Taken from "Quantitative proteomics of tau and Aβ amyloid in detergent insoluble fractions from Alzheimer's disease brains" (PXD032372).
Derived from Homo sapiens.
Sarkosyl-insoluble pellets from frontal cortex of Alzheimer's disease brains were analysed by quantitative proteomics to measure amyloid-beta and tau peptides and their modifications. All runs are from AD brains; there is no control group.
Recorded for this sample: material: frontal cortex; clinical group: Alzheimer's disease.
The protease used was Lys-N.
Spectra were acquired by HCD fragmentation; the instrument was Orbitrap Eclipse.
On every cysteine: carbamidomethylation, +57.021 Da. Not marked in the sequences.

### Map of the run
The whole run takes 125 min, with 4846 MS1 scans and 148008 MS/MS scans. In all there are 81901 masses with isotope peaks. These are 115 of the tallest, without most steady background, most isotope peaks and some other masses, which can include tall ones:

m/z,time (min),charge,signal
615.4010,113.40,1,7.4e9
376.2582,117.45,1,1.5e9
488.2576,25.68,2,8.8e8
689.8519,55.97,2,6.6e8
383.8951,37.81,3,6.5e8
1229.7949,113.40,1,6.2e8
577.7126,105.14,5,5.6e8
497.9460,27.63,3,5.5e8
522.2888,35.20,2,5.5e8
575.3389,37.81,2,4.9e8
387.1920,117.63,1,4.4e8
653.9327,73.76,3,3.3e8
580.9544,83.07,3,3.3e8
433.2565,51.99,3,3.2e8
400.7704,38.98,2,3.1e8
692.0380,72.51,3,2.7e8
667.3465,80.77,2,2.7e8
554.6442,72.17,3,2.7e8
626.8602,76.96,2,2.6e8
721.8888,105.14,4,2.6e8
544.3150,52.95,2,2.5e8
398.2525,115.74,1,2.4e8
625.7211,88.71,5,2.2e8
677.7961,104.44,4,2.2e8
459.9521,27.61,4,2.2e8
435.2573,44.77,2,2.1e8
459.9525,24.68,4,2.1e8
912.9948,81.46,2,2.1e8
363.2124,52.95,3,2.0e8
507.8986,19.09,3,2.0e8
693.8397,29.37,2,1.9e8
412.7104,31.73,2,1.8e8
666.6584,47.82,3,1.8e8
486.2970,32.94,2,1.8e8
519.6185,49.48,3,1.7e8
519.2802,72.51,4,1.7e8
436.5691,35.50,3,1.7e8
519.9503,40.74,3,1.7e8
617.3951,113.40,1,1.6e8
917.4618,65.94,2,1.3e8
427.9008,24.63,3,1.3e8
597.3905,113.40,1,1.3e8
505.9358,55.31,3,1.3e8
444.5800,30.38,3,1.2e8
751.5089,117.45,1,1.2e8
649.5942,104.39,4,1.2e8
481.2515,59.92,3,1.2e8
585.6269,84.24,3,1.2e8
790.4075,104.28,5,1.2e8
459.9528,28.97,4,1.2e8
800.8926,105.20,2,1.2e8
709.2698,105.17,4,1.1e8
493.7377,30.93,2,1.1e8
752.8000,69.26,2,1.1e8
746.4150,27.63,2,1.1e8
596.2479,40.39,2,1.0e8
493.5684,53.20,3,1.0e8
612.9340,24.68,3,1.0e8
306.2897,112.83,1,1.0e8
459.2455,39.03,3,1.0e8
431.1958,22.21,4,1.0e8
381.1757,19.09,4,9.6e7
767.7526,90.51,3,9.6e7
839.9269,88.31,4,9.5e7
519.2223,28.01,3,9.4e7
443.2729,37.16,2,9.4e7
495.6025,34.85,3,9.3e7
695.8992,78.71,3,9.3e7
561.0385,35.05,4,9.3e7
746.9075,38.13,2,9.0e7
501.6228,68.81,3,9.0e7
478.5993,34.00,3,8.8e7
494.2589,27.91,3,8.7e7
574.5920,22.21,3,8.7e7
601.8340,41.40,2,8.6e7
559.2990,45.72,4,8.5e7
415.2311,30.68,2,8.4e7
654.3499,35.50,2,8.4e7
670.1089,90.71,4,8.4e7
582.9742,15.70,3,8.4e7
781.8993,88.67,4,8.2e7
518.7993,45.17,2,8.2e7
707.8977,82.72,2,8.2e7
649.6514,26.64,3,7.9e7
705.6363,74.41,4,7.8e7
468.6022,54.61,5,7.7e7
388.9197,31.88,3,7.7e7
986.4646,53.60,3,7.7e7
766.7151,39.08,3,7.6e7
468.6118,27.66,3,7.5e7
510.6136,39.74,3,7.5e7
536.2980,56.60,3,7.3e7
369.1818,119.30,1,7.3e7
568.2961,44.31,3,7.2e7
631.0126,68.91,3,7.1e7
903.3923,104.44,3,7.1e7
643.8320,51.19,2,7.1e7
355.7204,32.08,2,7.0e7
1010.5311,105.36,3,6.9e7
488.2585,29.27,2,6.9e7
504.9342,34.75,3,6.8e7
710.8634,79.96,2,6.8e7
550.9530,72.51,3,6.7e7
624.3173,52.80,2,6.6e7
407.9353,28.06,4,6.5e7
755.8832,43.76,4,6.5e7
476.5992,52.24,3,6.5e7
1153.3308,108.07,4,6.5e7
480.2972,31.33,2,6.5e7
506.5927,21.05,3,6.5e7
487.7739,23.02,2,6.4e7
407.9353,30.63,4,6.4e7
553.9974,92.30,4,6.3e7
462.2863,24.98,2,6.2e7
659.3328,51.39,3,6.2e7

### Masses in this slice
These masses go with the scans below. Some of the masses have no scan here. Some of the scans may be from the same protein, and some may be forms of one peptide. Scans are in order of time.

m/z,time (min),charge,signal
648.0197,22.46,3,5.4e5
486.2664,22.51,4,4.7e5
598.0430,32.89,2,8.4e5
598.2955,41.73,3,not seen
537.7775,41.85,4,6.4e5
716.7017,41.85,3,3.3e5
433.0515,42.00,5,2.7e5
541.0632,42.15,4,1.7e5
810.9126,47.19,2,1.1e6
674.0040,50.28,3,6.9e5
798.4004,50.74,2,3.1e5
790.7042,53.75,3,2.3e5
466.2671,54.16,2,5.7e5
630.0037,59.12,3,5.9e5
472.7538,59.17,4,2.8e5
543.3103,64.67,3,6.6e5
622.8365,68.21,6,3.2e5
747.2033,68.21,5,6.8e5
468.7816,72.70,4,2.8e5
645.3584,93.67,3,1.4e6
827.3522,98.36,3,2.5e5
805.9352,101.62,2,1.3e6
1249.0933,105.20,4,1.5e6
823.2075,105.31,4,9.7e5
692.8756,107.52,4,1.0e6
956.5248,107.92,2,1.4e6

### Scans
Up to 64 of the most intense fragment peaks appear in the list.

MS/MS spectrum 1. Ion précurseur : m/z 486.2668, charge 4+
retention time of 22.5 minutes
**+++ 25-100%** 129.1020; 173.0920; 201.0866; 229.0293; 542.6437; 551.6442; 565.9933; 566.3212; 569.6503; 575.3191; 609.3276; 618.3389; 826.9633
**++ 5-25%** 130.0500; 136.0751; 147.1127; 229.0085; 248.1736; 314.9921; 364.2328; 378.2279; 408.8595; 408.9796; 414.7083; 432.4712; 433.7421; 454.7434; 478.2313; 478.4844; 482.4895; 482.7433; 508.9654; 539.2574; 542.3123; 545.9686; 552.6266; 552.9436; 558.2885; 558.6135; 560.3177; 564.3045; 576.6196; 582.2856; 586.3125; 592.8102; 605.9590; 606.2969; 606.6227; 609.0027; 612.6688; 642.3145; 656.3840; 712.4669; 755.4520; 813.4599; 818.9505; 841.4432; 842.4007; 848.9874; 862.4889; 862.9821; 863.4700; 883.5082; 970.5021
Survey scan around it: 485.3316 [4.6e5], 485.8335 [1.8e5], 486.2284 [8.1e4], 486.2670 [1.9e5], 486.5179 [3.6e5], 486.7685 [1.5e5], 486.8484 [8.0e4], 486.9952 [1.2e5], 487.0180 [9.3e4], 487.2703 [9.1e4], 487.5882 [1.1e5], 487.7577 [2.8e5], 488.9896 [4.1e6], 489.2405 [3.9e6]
Plausible peptides:
- KARTAQVQKDARIGEAEA	90%
Assignments: y2-H2O at 201.0866, b7++ at 378.2279, b8-NH3++ at 433.7421, b15+++ at 551.6442, b16+++ at 575.3191, b17+++ at 618.3389, b6 at 656.3840, b7 at 755.4520, b15++ at 826.9633, b16++ at 862.4889, b8 at 883.5082

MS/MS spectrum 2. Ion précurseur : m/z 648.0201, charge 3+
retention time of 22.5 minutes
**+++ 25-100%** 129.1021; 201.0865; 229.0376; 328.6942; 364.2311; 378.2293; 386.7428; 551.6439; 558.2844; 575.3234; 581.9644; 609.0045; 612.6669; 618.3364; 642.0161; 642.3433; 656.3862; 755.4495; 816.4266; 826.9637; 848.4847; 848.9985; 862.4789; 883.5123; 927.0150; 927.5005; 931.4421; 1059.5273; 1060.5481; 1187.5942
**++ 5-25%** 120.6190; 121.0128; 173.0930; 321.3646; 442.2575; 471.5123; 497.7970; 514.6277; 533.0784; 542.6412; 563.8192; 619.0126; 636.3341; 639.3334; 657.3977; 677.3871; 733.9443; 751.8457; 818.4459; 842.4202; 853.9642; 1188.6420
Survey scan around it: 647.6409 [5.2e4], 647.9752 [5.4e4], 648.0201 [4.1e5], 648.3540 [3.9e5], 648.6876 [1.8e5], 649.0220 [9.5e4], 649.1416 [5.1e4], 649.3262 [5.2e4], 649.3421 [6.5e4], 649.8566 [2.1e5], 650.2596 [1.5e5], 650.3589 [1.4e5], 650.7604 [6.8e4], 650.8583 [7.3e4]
Same neutral mass as scan 1, at another charge and at about the same time. The peaks in common include scan 1's b6, b7, b7++, b8, b15++ and b16++.
Plausible peptides:
- KARTAQVQKDARIGEAEA	99%
Assignments: int(TA) at 173.0930, y2-H2O at 201.0865, b6++ at 328.6942, b7++ at 378.2293, b8++ at 442.2575, b9-NH3++ at 497.7970, b10++ at 563.8192, parent-H2O+++ at 642.0161, parent-NH3+++ at 642.3433, b6 at 656.3862, b12++ at 677.3871, b13++ at 733.9443, b7 at 755.4495, y8 at 816.4266, b15-NH3++ at 818.4459, b15++ at 826.9637, b16-NH3++ at 853.9642, b16++ at 862.4789, b8 at 883.5123, b17++ at 927.0150, y9 at 931.4421, y10 at 1059.5273, y11 at 1187.5942

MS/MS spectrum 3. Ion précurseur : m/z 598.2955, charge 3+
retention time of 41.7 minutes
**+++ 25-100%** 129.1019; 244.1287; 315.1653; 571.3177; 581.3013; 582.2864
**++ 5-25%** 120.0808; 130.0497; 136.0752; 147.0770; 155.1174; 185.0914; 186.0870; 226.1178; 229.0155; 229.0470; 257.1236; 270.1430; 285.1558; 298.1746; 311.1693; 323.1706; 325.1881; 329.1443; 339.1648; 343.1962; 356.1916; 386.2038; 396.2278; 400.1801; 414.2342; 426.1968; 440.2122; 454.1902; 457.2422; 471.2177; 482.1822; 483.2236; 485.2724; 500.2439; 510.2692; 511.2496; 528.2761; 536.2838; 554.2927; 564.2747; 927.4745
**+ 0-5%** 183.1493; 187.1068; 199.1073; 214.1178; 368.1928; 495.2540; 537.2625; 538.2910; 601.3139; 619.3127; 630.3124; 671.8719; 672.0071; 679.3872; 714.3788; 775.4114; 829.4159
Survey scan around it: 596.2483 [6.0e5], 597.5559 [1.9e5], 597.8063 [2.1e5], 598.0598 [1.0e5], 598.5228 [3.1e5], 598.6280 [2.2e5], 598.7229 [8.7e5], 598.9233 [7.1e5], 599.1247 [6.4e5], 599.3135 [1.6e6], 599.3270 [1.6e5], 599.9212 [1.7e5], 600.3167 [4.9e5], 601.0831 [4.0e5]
Plausible peptides:
- KKAAAEDVNVTFEDQQ	80%
Assignments: immonium F at 120.0808, b2++ at 129.1019, y1-NH3 at 130.0497, y1 at 147.0770, y2-H2O at 257.1236, b7 at 714.3788, b9 at 927.4745
Likely interfering peptide: AAATAAAALAAADPPPAM[Oxidation]PQ/3 at m/z 598.30, with b3 at 214.1178, y2 at 244.1287, b4 at 315.1653, b5 at 386.2038, b6 at 457.2422, b7 at 528.2761

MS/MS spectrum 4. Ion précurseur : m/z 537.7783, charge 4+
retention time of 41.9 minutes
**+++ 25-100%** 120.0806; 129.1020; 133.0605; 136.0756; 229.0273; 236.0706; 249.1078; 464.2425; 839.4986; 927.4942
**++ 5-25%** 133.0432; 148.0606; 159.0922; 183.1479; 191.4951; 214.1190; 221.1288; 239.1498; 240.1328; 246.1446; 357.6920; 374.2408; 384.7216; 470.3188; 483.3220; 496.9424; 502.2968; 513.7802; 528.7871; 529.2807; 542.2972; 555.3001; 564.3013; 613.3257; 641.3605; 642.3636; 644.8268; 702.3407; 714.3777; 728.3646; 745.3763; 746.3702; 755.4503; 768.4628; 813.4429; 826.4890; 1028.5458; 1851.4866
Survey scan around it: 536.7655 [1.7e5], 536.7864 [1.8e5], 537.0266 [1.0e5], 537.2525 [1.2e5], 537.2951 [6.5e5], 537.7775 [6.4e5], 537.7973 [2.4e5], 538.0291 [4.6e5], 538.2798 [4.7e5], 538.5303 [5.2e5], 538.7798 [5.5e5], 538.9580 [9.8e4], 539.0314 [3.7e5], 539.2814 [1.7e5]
Plausible peptides:
- KKAAAEDVNVTFEDQQKIN	99%
Assignments: immonium F at 120.0806, b2++ at 129.1020, y1 at 133.0605, int(VN) at 214.1190, y2 at 246.1446, b7++ at 357.6920, y3 at 374.2408, b9++ at 464.2425, y4 at 502.2968, b10++ at 513.7802, b11-H2O++ at 555.3001, b11++ at 564.3013, y5-NH3 at 613.3257, b7 at 714.3777, y6-NH3 at 728.3646, y6 at 745.3763, b8 at 813.4429, b9 at 927.4942

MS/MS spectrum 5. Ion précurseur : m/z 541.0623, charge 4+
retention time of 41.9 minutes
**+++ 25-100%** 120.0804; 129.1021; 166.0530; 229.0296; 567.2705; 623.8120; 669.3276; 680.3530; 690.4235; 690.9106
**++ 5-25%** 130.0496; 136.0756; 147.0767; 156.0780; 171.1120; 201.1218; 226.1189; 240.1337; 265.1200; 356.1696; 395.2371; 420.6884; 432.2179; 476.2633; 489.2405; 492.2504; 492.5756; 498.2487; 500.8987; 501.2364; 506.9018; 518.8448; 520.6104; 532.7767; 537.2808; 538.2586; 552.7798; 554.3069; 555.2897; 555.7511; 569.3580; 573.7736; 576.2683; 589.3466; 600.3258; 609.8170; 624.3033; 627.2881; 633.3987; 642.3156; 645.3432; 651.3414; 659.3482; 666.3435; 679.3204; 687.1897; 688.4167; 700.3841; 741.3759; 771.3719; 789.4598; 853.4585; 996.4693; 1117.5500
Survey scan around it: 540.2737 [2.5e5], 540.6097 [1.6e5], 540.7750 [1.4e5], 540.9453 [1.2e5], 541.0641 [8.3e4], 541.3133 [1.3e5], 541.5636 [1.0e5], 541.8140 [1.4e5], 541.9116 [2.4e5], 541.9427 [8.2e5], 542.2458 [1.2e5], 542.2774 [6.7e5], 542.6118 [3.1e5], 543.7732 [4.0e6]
Plausible peptides:
- KQGRRVVVITQNIDELHR	90%
Assignments: b2-H2O++ at 120.0804, b2-NH3 at 240.1337, b9++ at 518.8448, y4-NH3 at 537.2808, y4 at 554.3069, b10++ at 569.3580, b11++ at 633.3987, y5 at 669.3276, b12++ at 690.4235

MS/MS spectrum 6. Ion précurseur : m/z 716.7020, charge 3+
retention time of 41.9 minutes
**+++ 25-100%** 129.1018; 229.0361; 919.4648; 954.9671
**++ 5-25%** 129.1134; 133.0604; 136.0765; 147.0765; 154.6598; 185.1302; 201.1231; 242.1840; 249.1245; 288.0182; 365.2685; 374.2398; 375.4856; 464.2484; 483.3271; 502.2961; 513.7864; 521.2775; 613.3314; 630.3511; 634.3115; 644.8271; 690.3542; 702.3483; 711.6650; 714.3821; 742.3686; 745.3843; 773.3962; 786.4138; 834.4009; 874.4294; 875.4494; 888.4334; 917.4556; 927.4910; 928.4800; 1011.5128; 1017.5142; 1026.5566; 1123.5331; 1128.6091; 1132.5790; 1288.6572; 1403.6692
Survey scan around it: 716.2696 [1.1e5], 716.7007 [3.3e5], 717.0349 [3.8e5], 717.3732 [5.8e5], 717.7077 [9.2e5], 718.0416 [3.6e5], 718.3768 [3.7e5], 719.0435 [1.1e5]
Same neutral mass as scan 4, in a different charge state and at about the same time. The peaks in common include that scan's b7, b9, b9++, b10++, y1, y3, y4 and y6.
Plausible peptides:
- KKAAAEDVNVTFEDQQKIN	99%
Assignments: b2++ at 129.1018, y1 at 133.0604, int(VT) at 201.1231, int(KI) at 242.1840, int(TF) at 249.1245, y3 at 374.2398, b9++ at 464.2484, y4 at 502.2961, b10++ at 513.7864, y5-NH3 at 613.3314, y5 at 630.3511, b13++ at 702.3483, b7 at 714.3821, y6 at 745.3843, y7 at 874.4294, b9 at 927.4910, b10 at 1026.5566

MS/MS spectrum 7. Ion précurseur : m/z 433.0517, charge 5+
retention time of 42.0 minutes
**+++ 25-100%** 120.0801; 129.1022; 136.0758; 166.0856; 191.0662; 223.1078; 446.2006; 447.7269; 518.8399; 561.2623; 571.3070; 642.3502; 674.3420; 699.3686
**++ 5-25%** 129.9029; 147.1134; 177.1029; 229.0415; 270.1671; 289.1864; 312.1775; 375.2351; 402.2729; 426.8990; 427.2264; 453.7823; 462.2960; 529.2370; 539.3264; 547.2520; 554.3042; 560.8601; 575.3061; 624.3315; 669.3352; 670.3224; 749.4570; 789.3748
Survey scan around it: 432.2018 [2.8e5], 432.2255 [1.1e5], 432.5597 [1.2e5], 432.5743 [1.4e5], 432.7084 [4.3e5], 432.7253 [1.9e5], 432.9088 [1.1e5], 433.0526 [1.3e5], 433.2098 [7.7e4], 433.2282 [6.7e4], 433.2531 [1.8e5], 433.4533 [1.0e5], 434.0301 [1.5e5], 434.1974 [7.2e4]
The same neutral mass as scan 5, at another charge and at about the same time. Shared peaks include that scan's b9++, y4 and y5.
Plausible peptides:
- KQGRRVVVITQNIDELHR	90%
Assignments: b2-H2O++ at 120.0801, y2 at 312.1775, b8-NH3++ at 453.7823, b8++ at 462.2960, b9++ at 518.8399, y4 at 554.3042, y5 at 669.3352

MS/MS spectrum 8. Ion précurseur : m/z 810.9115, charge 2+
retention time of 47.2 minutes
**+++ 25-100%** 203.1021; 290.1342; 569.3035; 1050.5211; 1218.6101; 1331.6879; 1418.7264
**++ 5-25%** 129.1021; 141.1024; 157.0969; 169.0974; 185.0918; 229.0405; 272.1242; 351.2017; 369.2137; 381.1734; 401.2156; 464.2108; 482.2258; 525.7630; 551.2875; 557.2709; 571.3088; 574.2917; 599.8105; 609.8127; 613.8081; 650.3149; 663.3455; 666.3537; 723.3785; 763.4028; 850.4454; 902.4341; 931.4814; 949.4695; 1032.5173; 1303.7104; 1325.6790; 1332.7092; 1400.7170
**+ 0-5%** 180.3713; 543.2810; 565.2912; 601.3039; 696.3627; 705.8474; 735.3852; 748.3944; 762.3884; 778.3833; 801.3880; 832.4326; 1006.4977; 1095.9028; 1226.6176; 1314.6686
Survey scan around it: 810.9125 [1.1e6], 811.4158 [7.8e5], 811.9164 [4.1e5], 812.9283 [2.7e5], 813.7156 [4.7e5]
Plausible peptides:
- KAGGSPAPGPETPAISPS	99%
Assignments: int(PA-CO) at 141.1024, int(PA) at 169.0974, y2-H2O at 185.0918, y2 at 203.1021, y3-H2O at 272.1242, y3 at 290.1342, int(PAIS) at 369.2137, int(PGPE) at 381.1734, b5 at 401.2156, int(PGPET) at 482.2258, b12++ at 525.7630, b7-H2O at 551.2875, b13-H2O++ at 565.2912, b7 at 569.3035, y6 at 571.3088, b13++ at 574.2917, b14++ at 609.8127, b8 at 666.3537, b9 at 723.3785, b11 at 949.4695, b12-H2O at 1032.5173, b12 at 1050.5211, b14 at 1218.6101, b15-NH3 at 1314.6686, b15 at 1331.6879, b16-H2O at 1400.7170, b16 at 1418.7264

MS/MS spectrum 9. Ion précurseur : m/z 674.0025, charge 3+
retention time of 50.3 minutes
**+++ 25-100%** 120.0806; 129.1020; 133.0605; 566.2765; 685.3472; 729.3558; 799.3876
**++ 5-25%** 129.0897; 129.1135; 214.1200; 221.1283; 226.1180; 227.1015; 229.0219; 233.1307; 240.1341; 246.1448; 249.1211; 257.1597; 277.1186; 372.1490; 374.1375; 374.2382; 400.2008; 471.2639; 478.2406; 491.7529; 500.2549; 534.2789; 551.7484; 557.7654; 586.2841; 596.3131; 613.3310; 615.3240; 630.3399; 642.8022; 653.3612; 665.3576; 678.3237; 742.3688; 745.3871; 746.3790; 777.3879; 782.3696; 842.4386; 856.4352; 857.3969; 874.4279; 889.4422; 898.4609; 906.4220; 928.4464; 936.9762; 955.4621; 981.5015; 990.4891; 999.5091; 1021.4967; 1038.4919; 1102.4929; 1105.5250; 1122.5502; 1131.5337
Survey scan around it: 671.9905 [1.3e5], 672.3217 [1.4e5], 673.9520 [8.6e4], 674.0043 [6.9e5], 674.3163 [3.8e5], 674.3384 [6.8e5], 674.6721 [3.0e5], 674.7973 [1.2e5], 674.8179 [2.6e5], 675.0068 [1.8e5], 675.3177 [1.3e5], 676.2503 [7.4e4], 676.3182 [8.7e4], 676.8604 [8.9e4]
Compared with scan 4, the neutral mass is about 128.10 Da lighter. The peaks in common include scan 4's y1, y2, y3 and y6. Moved by the same mass, divided by the ion's charge: that scan's b7 to 586.2841 (b6 here), b8 to 685.3472 (b7 here), b9 to 799.3876 (b8 here), b9++ to 400.2008 (b8++ here), b11++ to 500.2549 (b10++ here).
Plausible peptides:
- KAAAEDVNVTFEDQQKIN	99%
Assignments: immonium F at 120.0806, y1 at 133.0605, int(VN) at 214.1200, int(TF-CO) at 221.1283, y2 at 246.1448, int(TF) at 249.1211, int(QK) at 257.1597, int(FE) at 277.1186, int(DQQ) at 372.1490, y3 at 374.2382, b8++ at 400.2008, b10-NH3++ at 491.7529, b10++ at 500.2549, b6 at 586.2841, y5-NH3 at 613.3310, b7 at 685.3472, y6 at 745.3871, b8-NH3 at 782.3696, b8 at 799.3876, y7-NH3 at 857.3969, y7 at 874.4279, b9 at 898.4609, b10-H2O at 981.5015, b10 at 999.5091, y8 at 1021.4967, y9-NH3 at 1105.5250, y9 at 1122.5502

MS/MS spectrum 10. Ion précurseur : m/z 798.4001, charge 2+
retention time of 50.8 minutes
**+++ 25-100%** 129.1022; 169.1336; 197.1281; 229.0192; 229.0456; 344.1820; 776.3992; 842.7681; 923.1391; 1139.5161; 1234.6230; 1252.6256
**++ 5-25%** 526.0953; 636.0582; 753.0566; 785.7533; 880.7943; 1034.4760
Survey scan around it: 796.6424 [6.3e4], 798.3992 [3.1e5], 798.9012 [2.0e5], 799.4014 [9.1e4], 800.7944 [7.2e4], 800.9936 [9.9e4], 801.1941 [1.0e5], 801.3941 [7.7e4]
Plausible peptides:
- KGAPEPGTQDASIPVE	60%
Assignments: y3 at 344.1820, b11-H2O at 1034.4760, b12 at 1139.5161, b13-H2O at 1234.6230, b13 at 1252.6256

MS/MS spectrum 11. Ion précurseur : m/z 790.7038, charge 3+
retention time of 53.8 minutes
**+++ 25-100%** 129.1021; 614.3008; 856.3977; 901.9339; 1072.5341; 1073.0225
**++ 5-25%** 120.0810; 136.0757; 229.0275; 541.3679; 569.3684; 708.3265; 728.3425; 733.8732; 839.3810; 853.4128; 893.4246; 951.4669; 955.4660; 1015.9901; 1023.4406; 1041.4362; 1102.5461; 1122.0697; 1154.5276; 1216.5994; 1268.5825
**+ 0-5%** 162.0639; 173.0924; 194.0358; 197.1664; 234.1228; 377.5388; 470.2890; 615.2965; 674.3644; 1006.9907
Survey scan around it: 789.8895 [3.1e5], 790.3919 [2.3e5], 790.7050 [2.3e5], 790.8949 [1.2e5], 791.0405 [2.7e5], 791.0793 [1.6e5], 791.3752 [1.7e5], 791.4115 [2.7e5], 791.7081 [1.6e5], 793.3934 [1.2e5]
Plausible peptides:
- KQDSSTGSYSINFVQNPNNNR	90%
Assignments: b2-H2O++ at 120.0810, immonium Y at 136.0757, y5 at 614.3008, b13++ at 708.3265, y6 at 728.3425, y7-NH3 at 839.3810, y15-H2O++ at 853.4128, y7 at 856.3977, y8 at 955.4660, b10-H2O at 1023.4406, b10 at 1041.4362, y9 at 1102.5461, b11 at 1154.5276, y10 at 1216.5994, b12 at 1268.5825

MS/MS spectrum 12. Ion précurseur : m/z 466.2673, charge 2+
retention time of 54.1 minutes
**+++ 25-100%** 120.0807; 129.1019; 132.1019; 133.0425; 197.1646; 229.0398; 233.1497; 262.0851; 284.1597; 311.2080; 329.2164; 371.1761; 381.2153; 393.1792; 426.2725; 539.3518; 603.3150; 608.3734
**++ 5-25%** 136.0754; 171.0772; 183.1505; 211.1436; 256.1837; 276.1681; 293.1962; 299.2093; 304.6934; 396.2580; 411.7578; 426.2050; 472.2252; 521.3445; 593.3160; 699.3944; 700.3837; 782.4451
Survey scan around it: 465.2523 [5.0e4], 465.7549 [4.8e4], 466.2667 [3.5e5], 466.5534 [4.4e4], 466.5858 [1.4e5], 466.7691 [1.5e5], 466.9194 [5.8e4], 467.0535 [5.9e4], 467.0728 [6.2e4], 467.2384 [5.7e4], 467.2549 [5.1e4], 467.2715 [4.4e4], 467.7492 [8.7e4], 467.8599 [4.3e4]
Plausible peptides:
- KSIPICTL	99%
Assignments: y1 at 132.1019, immonium C(cam) at 133.0425, y2 at 233.1497, b3-H2O at 311.2080, b3 at 329.2164, int(PIC) at 371.1761, y3 at 393.1792, b4 at 426.2725, int(PICT) at 472.2252, b5-H2O at 521.3445, b5 at 539.3518, y5 at 603.3150, b6 at 699.3944

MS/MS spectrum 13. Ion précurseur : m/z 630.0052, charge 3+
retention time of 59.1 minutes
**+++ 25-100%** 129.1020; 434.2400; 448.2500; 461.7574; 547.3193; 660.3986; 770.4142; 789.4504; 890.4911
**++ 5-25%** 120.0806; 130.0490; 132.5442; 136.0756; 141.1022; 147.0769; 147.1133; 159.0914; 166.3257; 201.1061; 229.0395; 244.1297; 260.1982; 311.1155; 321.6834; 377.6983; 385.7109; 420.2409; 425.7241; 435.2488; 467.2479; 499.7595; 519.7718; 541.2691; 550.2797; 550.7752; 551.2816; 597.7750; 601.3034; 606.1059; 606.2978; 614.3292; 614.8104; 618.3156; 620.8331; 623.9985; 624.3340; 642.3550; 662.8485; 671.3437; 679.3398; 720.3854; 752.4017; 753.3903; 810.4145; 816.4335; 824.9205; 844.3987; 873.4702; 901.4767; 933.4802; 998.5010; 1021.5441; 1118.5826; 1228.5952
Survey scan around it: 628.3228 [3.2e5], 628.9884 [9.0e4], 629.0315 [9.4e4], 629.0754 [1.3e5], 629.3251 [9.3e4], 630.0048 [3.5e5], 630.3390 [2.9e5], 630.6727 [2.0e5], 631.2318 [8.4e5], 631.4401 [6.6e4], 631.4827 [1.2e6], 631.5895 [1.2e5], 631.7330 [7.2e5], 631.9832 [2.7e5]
Plausible peptides:
- KERLDQPMTEIVSRVS	99%
Assignments: b5++ at 321.6834, b6++ at 385.7109, b7-NH3++ at 425.7241, b7++ at 434.2400, y4 at 448.2500, b8++ at 499.7595, b9-H2O++ at 541.2691, y5 at 547.3193, b9++ at 550.2797, y10-NH3++ at 551.2816, b10++ at 614.8104, parent-H2O+++ at 623.9985, parent-NH3+++ at 624.3340, b5 at 642.3550, y6 at 660.3986, b11++ at 671.3437, b6-H2O at 752.4017, b6-NH3 at 753.3903, b6 at 770.4142, y7 at 789.4504, y8-NH3 at 873.4702, y8 at 890.4911, b8 at 998.5010, y9 at 1021.5441, y10 at 1118.5826, b10 at 1228.5952

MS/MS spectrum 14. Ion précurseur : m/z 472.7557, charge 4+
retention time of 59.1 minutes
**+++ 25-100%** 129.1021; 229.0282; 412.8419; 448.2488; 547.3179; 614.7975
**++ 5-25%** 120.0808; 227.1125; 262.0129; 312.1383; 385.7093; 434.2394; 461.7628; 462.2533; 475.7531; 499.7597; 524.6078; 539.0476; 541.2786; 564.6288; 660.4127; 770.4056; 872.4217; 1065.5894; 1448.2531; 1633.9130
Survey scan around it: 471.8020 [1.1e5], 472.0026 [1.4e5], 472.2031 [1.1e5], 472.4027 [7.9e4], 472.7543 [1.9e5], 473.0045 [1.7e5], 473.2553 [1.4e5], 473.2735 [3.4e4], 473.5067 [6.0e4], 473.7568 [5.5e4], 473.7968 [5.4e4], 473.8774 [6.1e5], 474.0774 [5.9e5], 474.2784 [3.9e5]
Same neutral mass as scan 13, in a different charge state and at about the same time. Shared peaks include scan 13's b6, b6++, b7++, b8++, b10++, y4, y5 and y6.
Plausible peptides:
- KERLDQPMTEIVSRVS	90%
Assignments: b6++ at 385.7093, b7++ at 434.2394, y4 at 448.2488, b8++ at 499.7597, b9-H2O++ at 541.2786, y5 at 547.3179, b10++ at 614.7975, y6 at 660.4127, b6 at 770.4056

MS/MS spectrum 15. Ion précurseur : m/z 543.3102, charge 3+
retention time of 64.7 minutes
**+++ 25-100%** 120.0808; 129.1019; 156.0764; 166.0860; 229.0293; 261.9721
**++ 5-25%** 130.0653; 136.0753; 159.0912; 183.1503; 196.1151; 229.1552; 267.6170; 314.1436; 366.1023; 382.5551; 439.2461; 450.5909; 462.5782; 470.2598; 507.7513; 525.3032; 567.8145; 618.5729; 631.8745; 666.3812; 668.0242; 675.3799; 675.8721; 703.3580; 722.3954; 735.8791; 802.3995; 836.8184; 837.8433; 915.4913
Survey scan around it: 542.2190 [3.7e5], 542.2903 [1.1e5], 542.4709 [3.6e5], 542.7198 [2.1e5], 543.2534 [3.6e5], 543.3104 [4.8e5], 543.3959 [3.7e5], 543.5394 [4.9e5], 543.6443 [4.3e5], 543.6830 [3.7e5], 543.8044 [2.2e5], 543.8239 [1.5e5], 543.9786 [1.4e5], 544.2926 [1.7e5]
Plausible peptides:
- KAGTKNLLEIHGSLF	90%
Assignments: b3-H2O++ at 120.0808, y1 at 166.0860, int(NLLE) at 470.2598, b13++ at 675.3799, y8 at 915.4913

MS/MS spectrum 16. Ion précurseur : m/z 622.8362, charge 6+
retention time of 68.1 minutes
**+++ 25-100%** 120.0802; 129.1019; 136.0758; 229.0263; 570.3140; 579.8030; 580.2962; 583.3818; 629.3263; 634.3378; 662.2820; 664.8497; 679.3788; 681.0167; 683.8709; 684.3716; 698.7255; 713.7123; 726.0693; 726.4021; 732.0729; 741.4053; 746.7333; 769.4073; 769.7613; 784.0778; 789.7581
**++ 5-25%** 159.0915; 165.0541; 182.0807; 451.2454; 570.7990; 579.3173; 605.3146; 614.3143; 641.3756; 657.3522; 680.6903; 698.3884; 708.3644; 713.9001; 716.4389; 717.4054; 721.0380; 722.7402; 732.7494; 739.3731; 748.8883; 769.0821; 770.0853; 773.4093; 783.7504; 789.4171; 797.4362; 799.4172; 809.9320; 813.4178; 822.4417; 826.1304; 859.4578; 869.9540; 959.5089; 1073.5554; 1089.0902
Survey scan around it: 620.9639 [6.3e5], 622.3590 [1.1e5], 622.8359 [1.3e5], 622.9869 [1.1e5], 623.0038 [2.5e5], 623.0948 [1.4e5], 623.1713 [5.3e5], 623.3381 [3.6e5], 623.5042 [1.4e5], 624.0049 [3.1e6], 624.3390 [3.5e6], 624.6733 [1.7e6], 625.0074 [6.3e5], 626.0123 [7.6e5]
Plausible peptides:
- KQQIEEQRVQVQVVERAQQVAVQEQEIARRE	90%
Assignments: b2-H2O++ at 120.0802, y7++ at 451.2454, b9++ at 570.3140, y9-H2O++ at 570.7990, y9++ at 579.8030, y10++ at 629.3263, b10++ at 634.3378, y11++ at 664.8497, y17+++ at 680.6903, b11++ at 683.8709, b11++ iso1 at 684.3716, y18+++ at 713.7123, b18+++ at 726.4021, y19+++ at 746.7333, b19+++ at 769.0821, y13-H2O++ at 769.4073, y20+++ at 789.4171, y20+++ iso1 at 789.7581, b13++ at 797.4362, y21+++ at 822.4417, b18++ at 1089.0902

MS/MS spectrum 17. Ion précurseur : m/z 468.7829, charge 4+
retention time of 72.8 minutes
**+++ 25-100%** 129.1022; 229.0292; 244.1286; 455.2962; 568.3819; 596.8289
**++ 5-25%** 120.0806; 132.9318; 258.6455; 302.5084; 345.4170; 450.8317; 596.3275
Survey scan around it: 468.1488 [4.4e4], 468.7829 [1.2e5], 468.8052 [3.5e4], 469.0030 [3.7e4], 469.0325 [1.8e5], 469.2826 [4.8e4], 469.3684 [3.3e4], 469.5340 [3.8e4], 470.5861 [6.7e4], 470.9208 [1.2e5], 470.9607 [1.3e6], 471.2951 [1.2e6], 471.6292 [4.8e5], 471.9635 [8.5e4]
Plausible peptides:
- KLAAAILGGVDQIHIKPGA	60%
Assignments: y3 at 244.1286, b5 at 455.2962, b6 at 568.3819, y12++ at 596.3275, y12++ iso1 at 596.8289

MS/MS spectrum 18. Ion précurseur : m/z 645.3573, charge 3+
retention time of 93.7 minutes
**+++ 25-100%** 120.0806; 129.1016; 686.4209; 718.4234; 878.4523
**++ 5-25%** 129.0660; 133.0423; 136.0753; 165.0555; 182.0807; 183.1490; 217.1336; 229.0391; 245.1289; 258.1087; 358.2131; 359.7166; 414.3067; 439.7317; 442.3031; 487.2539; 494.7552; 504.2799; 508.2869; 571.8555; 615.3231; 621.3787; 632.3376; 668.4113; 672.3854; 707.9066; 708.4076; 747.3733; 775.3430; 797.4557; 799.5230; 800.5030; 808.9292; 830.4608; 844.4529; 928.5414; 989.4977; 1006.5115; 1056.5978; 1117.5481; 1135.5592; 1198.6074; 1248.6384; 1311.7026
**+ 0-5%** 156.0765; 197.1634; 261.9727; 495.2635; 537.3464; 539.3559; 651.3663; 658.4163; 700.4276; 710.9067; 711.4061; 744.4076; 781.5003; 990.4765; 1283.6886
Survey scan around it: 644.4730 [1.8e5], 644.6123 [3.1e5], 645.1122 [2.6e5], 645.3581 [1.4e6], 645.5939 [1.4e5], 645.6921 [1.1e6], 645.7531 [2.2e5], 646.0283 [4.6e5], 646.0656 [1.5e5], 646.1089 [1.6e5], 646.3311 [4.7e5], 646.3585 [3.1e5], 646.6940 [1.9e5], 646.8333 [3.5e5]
Plausible peptides:
- KITVPFLEQCPIRGLY	99%
Assignments: immonium F at 120.0806, immonium C(cam) at 133.0423, immonium Y at 136.0753, y1 at 182.0807, int(PF-CO) at 217.1336, int(PF) at 245.1289, int(EQ) at 258.1087, int(PFL) at 358.2131, y6++ at 359.7166, a4 at 414.3067, y7++ at 439.7317, b4 at 442.3031, int(PFLE) at 487.2539, y4 at 508.2869, int(PIRGL) at 537.3464, b5 at 539.3559, y5 at 621.3787, b6-H2O at 668.4113, b6 at 686.4209, y6 at 718.4234, int(PFLEQC) at 775.3430, b7-H2O at 781.5003, y7 at 878.4523, b8 at 928.5414, y8-NH3 at 989.4977, y8 at 1006.5115, b9 at 1056.5978, y9-H2O at 1117.5481, y9 at 1135.5592, b10-H2O at 1198.6074, y10 at 1248.6384

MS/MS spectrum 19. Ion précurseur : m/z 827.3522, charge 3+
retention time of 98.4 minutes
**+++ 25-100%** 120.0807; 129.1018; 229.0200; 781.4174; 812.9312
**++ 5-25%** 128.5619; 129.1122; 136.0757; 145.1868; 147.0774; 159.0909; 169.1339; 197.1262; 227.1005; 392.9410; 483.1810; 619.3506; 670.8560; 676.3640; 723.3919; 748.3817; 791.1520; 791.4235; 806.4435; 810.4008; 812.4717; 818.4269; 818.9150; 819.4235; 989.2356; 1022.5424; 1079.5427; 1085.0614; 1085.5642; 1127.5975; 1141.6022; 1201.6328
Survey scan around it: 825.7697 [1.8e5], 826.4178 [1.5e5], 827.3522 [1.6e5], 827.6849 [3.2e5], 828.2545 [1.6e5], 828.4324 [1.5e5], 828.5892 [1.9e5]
Plausible peptides: not identified

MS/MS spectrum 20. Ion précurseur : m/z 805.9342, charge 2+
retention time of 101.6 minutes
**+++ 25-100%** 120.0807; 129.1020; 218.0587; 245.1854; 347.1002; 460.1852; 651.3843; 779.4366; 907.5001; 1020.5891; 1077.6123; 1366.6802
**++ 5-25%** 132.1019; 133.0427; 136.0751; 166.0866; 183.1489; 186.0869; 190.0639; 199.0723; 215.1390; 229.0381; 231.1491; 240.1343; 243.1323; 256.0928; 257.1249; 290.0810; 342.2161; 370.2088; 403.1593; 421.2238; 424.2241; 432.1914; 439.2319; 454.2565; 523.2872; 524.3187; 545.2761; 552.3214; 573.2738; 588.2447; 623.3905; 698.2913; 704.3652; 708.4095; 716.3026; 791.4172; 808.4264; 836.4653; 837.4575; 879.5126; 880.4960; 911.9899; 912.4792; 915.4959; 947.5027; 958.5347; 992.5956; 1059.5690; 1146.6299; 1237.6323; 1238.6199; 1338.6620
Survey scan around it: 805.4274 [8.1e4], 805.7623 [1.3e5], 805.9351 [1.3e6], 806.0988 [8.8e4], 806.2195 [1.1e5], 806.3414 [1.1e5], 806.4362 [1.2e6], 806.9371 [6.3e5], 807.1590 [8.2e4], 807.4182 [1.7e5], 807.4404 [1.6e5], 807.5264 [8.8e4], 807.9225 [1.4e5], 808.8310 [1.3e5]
Plausible peptides:
- KYFLVGAGAIGCELL	99%
Assignments: immonium F at 120.0807, y1 at 132.1019, immonium C(cam) at 133.0427, immonium Y at 136.0751, int(GAG) at 186.0869, int(GC-CO) at 190.0639, int(EL-CO) at 215.1390, int(GC) at 218.0587, int(EL) at 243.1323, y2 at 245.1854, int(GAGA) at 257.1249, int(CE) at 290.0810, int(GCE) at 347.1002, b3-H2O at 421.2238, int(YFL) at 424.2241, b3 at 439.2319, b9++ at 454.2565, int(IGCE) at 460.1852, int(YFLV) at 523.2872, a4 at 524.3187, b4 at 552.3214, y5-H2O at 573.2738, a5 at 623.3905, b5 at 651.3843, y6 at 704.3652, b6 at 708.4095, b7 at 779.4366, b8 at 836.4653, a9 at 879.5126, b9 at 907.5001, a10 at 992.5956, b10 at 1020.5891, y11 at 1059.5690, b11 at 1077.6123, b12 at 1237.6323, b13 at 1366.6802

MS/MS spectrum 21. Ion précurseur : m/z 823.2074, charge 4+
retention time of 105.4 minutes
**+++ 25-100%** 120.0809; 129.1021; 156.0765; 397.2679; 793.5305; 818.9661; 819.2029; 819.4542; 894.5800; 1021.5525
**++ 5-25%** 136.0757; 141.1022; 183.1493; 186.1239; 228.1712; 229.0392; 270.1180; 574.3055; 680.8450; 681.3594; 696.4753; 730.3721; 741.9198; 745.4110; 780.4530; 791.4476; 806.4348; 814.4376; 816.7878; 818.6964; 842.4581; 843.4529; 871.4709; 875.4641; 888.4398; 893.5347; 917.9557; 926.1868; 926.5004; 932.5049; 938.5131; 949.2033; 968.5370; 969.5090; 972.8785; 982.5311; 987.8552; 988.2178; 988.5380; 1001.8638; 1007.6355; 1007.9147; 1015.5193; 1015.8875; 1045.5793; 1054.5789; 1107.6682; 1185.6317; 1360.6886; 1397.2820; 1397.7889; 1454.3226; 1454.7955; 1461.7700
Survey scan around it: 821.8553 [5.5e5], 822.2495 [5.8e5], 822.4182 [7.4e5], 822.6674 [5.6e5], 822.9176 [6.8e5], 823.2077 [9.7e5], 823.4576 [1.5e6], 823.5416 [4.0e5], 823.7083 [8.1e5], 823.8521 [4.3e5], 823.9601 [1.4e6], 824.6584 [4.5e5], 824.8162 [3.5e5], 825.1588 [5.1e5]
Plausible peptides:
- KVTGEVLDILTRLPESVERLTGVSISQVNH	60%
Assignments: y1 at 156.0765, b2 at 228.1712, y2 at 270.1180, y22+++ at 816.7878, parent-H2O++++ at 818.6964, b8 at 842.4581, y17-NH3++ at 917.9557, b9-NH3 at 938.5131, y27+++ at 987.8552, y28+++ at 1021.5525, b29+++ at 1045.5793, y29+++ at 1054.5789, b26++ at 1397.2820, b26++ iso1 at 1397.7889
Likely interfering peptide: KMSVQPTVSLGGFEITPPVVLRL/3 at m/z 823.47, with y6 at 696.4753, y7 at 793.5305, b8 at 871.4709, y8 at 894.5800, b12 at 1185.6317

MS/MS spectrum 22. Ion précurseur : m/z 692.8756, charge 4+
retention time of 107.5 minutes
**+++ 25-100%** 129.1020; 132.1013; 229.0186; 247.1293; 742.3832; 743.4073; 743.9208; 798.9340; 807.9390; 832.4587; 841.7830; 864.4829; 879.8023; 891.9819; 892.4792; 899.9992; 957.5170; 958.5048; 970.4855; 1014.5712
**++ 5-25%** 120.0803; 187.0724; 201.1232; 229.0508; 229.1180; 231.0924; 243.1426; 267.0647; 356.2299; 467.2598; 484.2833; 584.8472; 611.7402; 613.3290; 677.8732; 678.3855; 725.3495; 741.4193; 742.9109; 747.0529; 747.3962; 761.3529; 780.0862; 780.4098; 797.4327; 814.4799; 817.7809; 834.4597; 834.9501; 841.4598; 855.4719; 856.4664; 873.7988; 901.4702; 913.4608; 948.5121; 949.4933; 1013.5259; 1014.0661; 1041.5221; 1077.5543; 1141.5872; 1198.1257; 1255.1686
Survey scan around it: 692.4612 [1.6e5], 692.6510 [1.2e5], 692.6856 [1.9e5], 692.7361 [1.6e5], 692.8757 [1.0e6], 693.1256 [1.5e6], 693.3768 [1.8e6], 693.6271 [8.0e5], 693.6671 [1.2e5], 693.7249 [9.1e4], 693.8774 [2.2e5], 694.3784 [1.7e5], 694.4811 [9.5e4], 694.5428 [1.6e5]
Plausible peptides:
- KNLQEEIDALESRVESIQRVLADL	99%
Assignments: y1 at 132.1013, int(DA) at 187.0724, int(SI) at 201.1232, y2-H2O at 229.1180, b2 at 243.1426, y2 at 247.1293, b3 at 356.2299, b4-NH3 at 467.2598, b4 at 484.2833, b5 at 613.3290, b6-NH3 at 725.3495, b6 at 742.3832, b19+++ at 747.0529, b20+++ at 780.0862, y14-H2O++ at 798.9340, y14++ at 807.9390, y7 at 814.4799, b21+++ at 817.7809, b22+++ at 841.4598, b7 at 855.4719, y15++ at 864.4829, b23+++ at 879.8023, y16++ at 899.9992, y17-H2O++ at 948.5121, y17++ at 957.5170, b8 at 970.4855, a9 at 1013.5259, y18++ at 1014.0661, y18++ iso1 at 1014.5712, b9 at 1041.5221, y21-H2O++ at 1198.1257, y22-NH3++ at 1255.1686

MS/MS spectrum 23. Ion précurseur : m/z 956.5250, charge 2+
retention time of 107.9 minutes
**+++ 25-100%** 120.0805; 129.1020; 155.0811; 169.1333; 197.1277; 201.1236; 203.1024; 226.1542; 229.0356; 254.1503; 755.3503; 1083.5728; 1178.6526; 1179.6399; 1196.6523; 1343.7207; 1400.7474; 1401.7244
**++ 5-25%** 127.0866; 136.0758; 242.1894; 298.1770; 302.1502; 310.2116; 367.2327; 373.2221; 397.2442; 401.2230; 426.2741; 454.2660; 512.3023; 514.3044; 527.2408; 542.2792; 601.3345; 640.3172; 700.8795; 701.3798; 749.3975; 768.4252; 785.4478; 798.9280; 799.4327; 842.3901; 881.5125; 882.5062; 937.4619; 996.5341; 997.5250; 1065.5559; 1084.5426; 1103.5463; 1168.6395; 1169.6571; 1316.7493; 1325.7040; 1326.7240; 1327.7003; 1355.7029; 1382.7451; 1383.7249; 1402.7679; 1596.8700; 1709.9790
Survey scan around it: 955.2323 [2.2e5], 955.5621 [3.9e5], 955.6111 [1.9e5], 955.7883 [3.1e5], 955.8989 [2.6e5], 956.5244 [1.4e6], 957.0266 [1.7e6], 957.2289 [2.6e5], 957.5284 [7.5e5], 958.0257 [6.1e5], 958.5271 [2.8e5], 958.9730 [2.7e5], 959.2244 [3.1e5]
Plausible peptides:
- KLPSINDLDSIFGPVLSP	99%
Assignments: immonium F at 120.0805, int(GP-CO) at 127.0866, int(GP) at 155.0811, int(PV-CO) at 169.1333, int(PV) at 197.1277, int(SI) at 201.1236, y2 at 203.1024, b2 at 242.1894, int(GPV) at 254.1503, y3-H2O at 298.1770, int(FGP) at 302.1502, int(PVL) at 310.2116, int(GPVL) at 367.2327, y4-H2O at 397.2442, b4 at 426.2741, y5 at 512.3023, b10++ at 542.2792, b13++ at 700.8795, b13++ iso1 at 701.3798, b14++ at 749.3975, b7 at 768.4252, b15++ at 798.9280, b15++ iso1 at 799.4327, b8 at 881.5125, b9 at 996.5341, b10-H2O at 1065.5559, b10 at 1083.5728, b11-H2O at 1178.6526, b11-NH3 at 1179.6399, b11 at 1196.6523, b12-H2O at 1325.7040, b12 at 1343.7207, y13-H2O at 1355.7029, b13-H2O at 1382.7451, b13-NH3 at 1383.7249, b13 at 1400.7474, b15 at 1596.8700, b16 at 1709.9790

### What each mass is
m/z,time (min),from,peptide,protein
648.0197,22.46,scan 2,KARTAQVQKDARIGEAEA,FLOT1
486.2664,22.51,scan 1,KARTAQVQKDARIGEAEA,FLOT1
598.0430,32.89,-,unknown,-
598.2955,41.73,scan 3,KKAAAEDVNVTFEDQQ (uncertain),"PFDN4, if the peptide is right"
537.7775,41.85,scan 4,KKAAAEDVNVTFEDQQKIN,PFDN4
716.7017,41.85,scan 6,KKAAAEDVNVTFEDQQKIN,PFDN4
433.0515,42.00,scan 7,KQGRRVVVITQNIDELHR,SIRT5
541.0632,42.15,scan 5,KQGRRVVVITQNIDELHR,SIRT5
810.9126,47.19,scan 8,KAGGSPAPGPETPAISPS,DUT
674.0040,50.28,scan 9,KAAAEDVNVTFEDQQKIN,PFDN4
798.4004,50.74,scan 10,KGAPEPGTQDASIPVE (uncertain),"SIRT5, if the peptide is right"
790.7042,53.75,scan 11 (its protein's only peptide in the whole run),KQDSSTGSYSINFVQNPNNNR,TTC1 (rests on one peptide)
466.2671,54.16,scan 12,KSIPICTL,UBA1
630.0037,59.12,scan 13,KERLDQPMTEIVSRVS,UBA1
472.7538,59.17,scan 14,KERLDQPMTEIVSRVS,UBA1
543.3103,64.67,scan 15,KAGTKNLLEIHGSLF,SIRT5
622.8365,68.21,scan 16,KQQIEEQRVQVQVVERAQQVAVQEQEIARRE,FLOT1
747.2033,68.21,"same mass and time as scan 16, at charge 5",KQQIEEQRVQVQVVERAQQVAVQEQEIARRE,FLOT1
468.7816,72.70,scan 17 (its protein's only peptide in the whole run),KLAAAILGGVDQIHIKPGA (uncertain),"FBL, if the peptide is right (rests on one peptide)"
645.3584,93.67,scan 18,KITVPFLEQCPIRGLY,PREP
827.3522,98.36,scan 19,unknown,-
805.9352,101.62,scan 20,KYFLVGAGAIGCELL,UBA1
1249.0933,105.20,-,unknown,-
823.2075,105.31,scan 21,KVTGEVLDILTRLPESVERLTGVSISQVNH (uncertain),"FLOT1, if the peptide is right"
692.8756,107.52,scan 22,KNLQEEIDALESRVESIQRVLADL,PFDN4
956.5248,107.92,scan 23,KLPSINDLDSIFGPVLSP,SGIP1

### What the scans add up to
- Scans 1, 2 and 16: 2 peptides of Flotillin-1 (FLOT1, O75955). These scans cover residues 166-183 and 246-276 of its 427 residues. Scan 21 may belong here too.
- Scans 4, 6, 9 and 22: 3 peptides of Prefoldin subunit 4 (PFDN4, Q9NQP4). These scans cover residues 6-24 and 92-115 of its 134 residues. Scan 3 may belong here too.
- Scans 5, 7 and 15: 2 peptides of NAD-dependent protein deacylase sirtuin-5, mitochondrial (SIRT5, Q9NXA8). These scans cover residues 130-162 of its 310 residues. Scan 10 may belong here too.
- Scans 12, 13, 14 and 20: 3 peptides of Ubiquitin-like modifier-activating enzyme 1 (UBA1, P22314). These scans cover residues 470-484, 627-634 and 1008-1023 of its 1058 residues.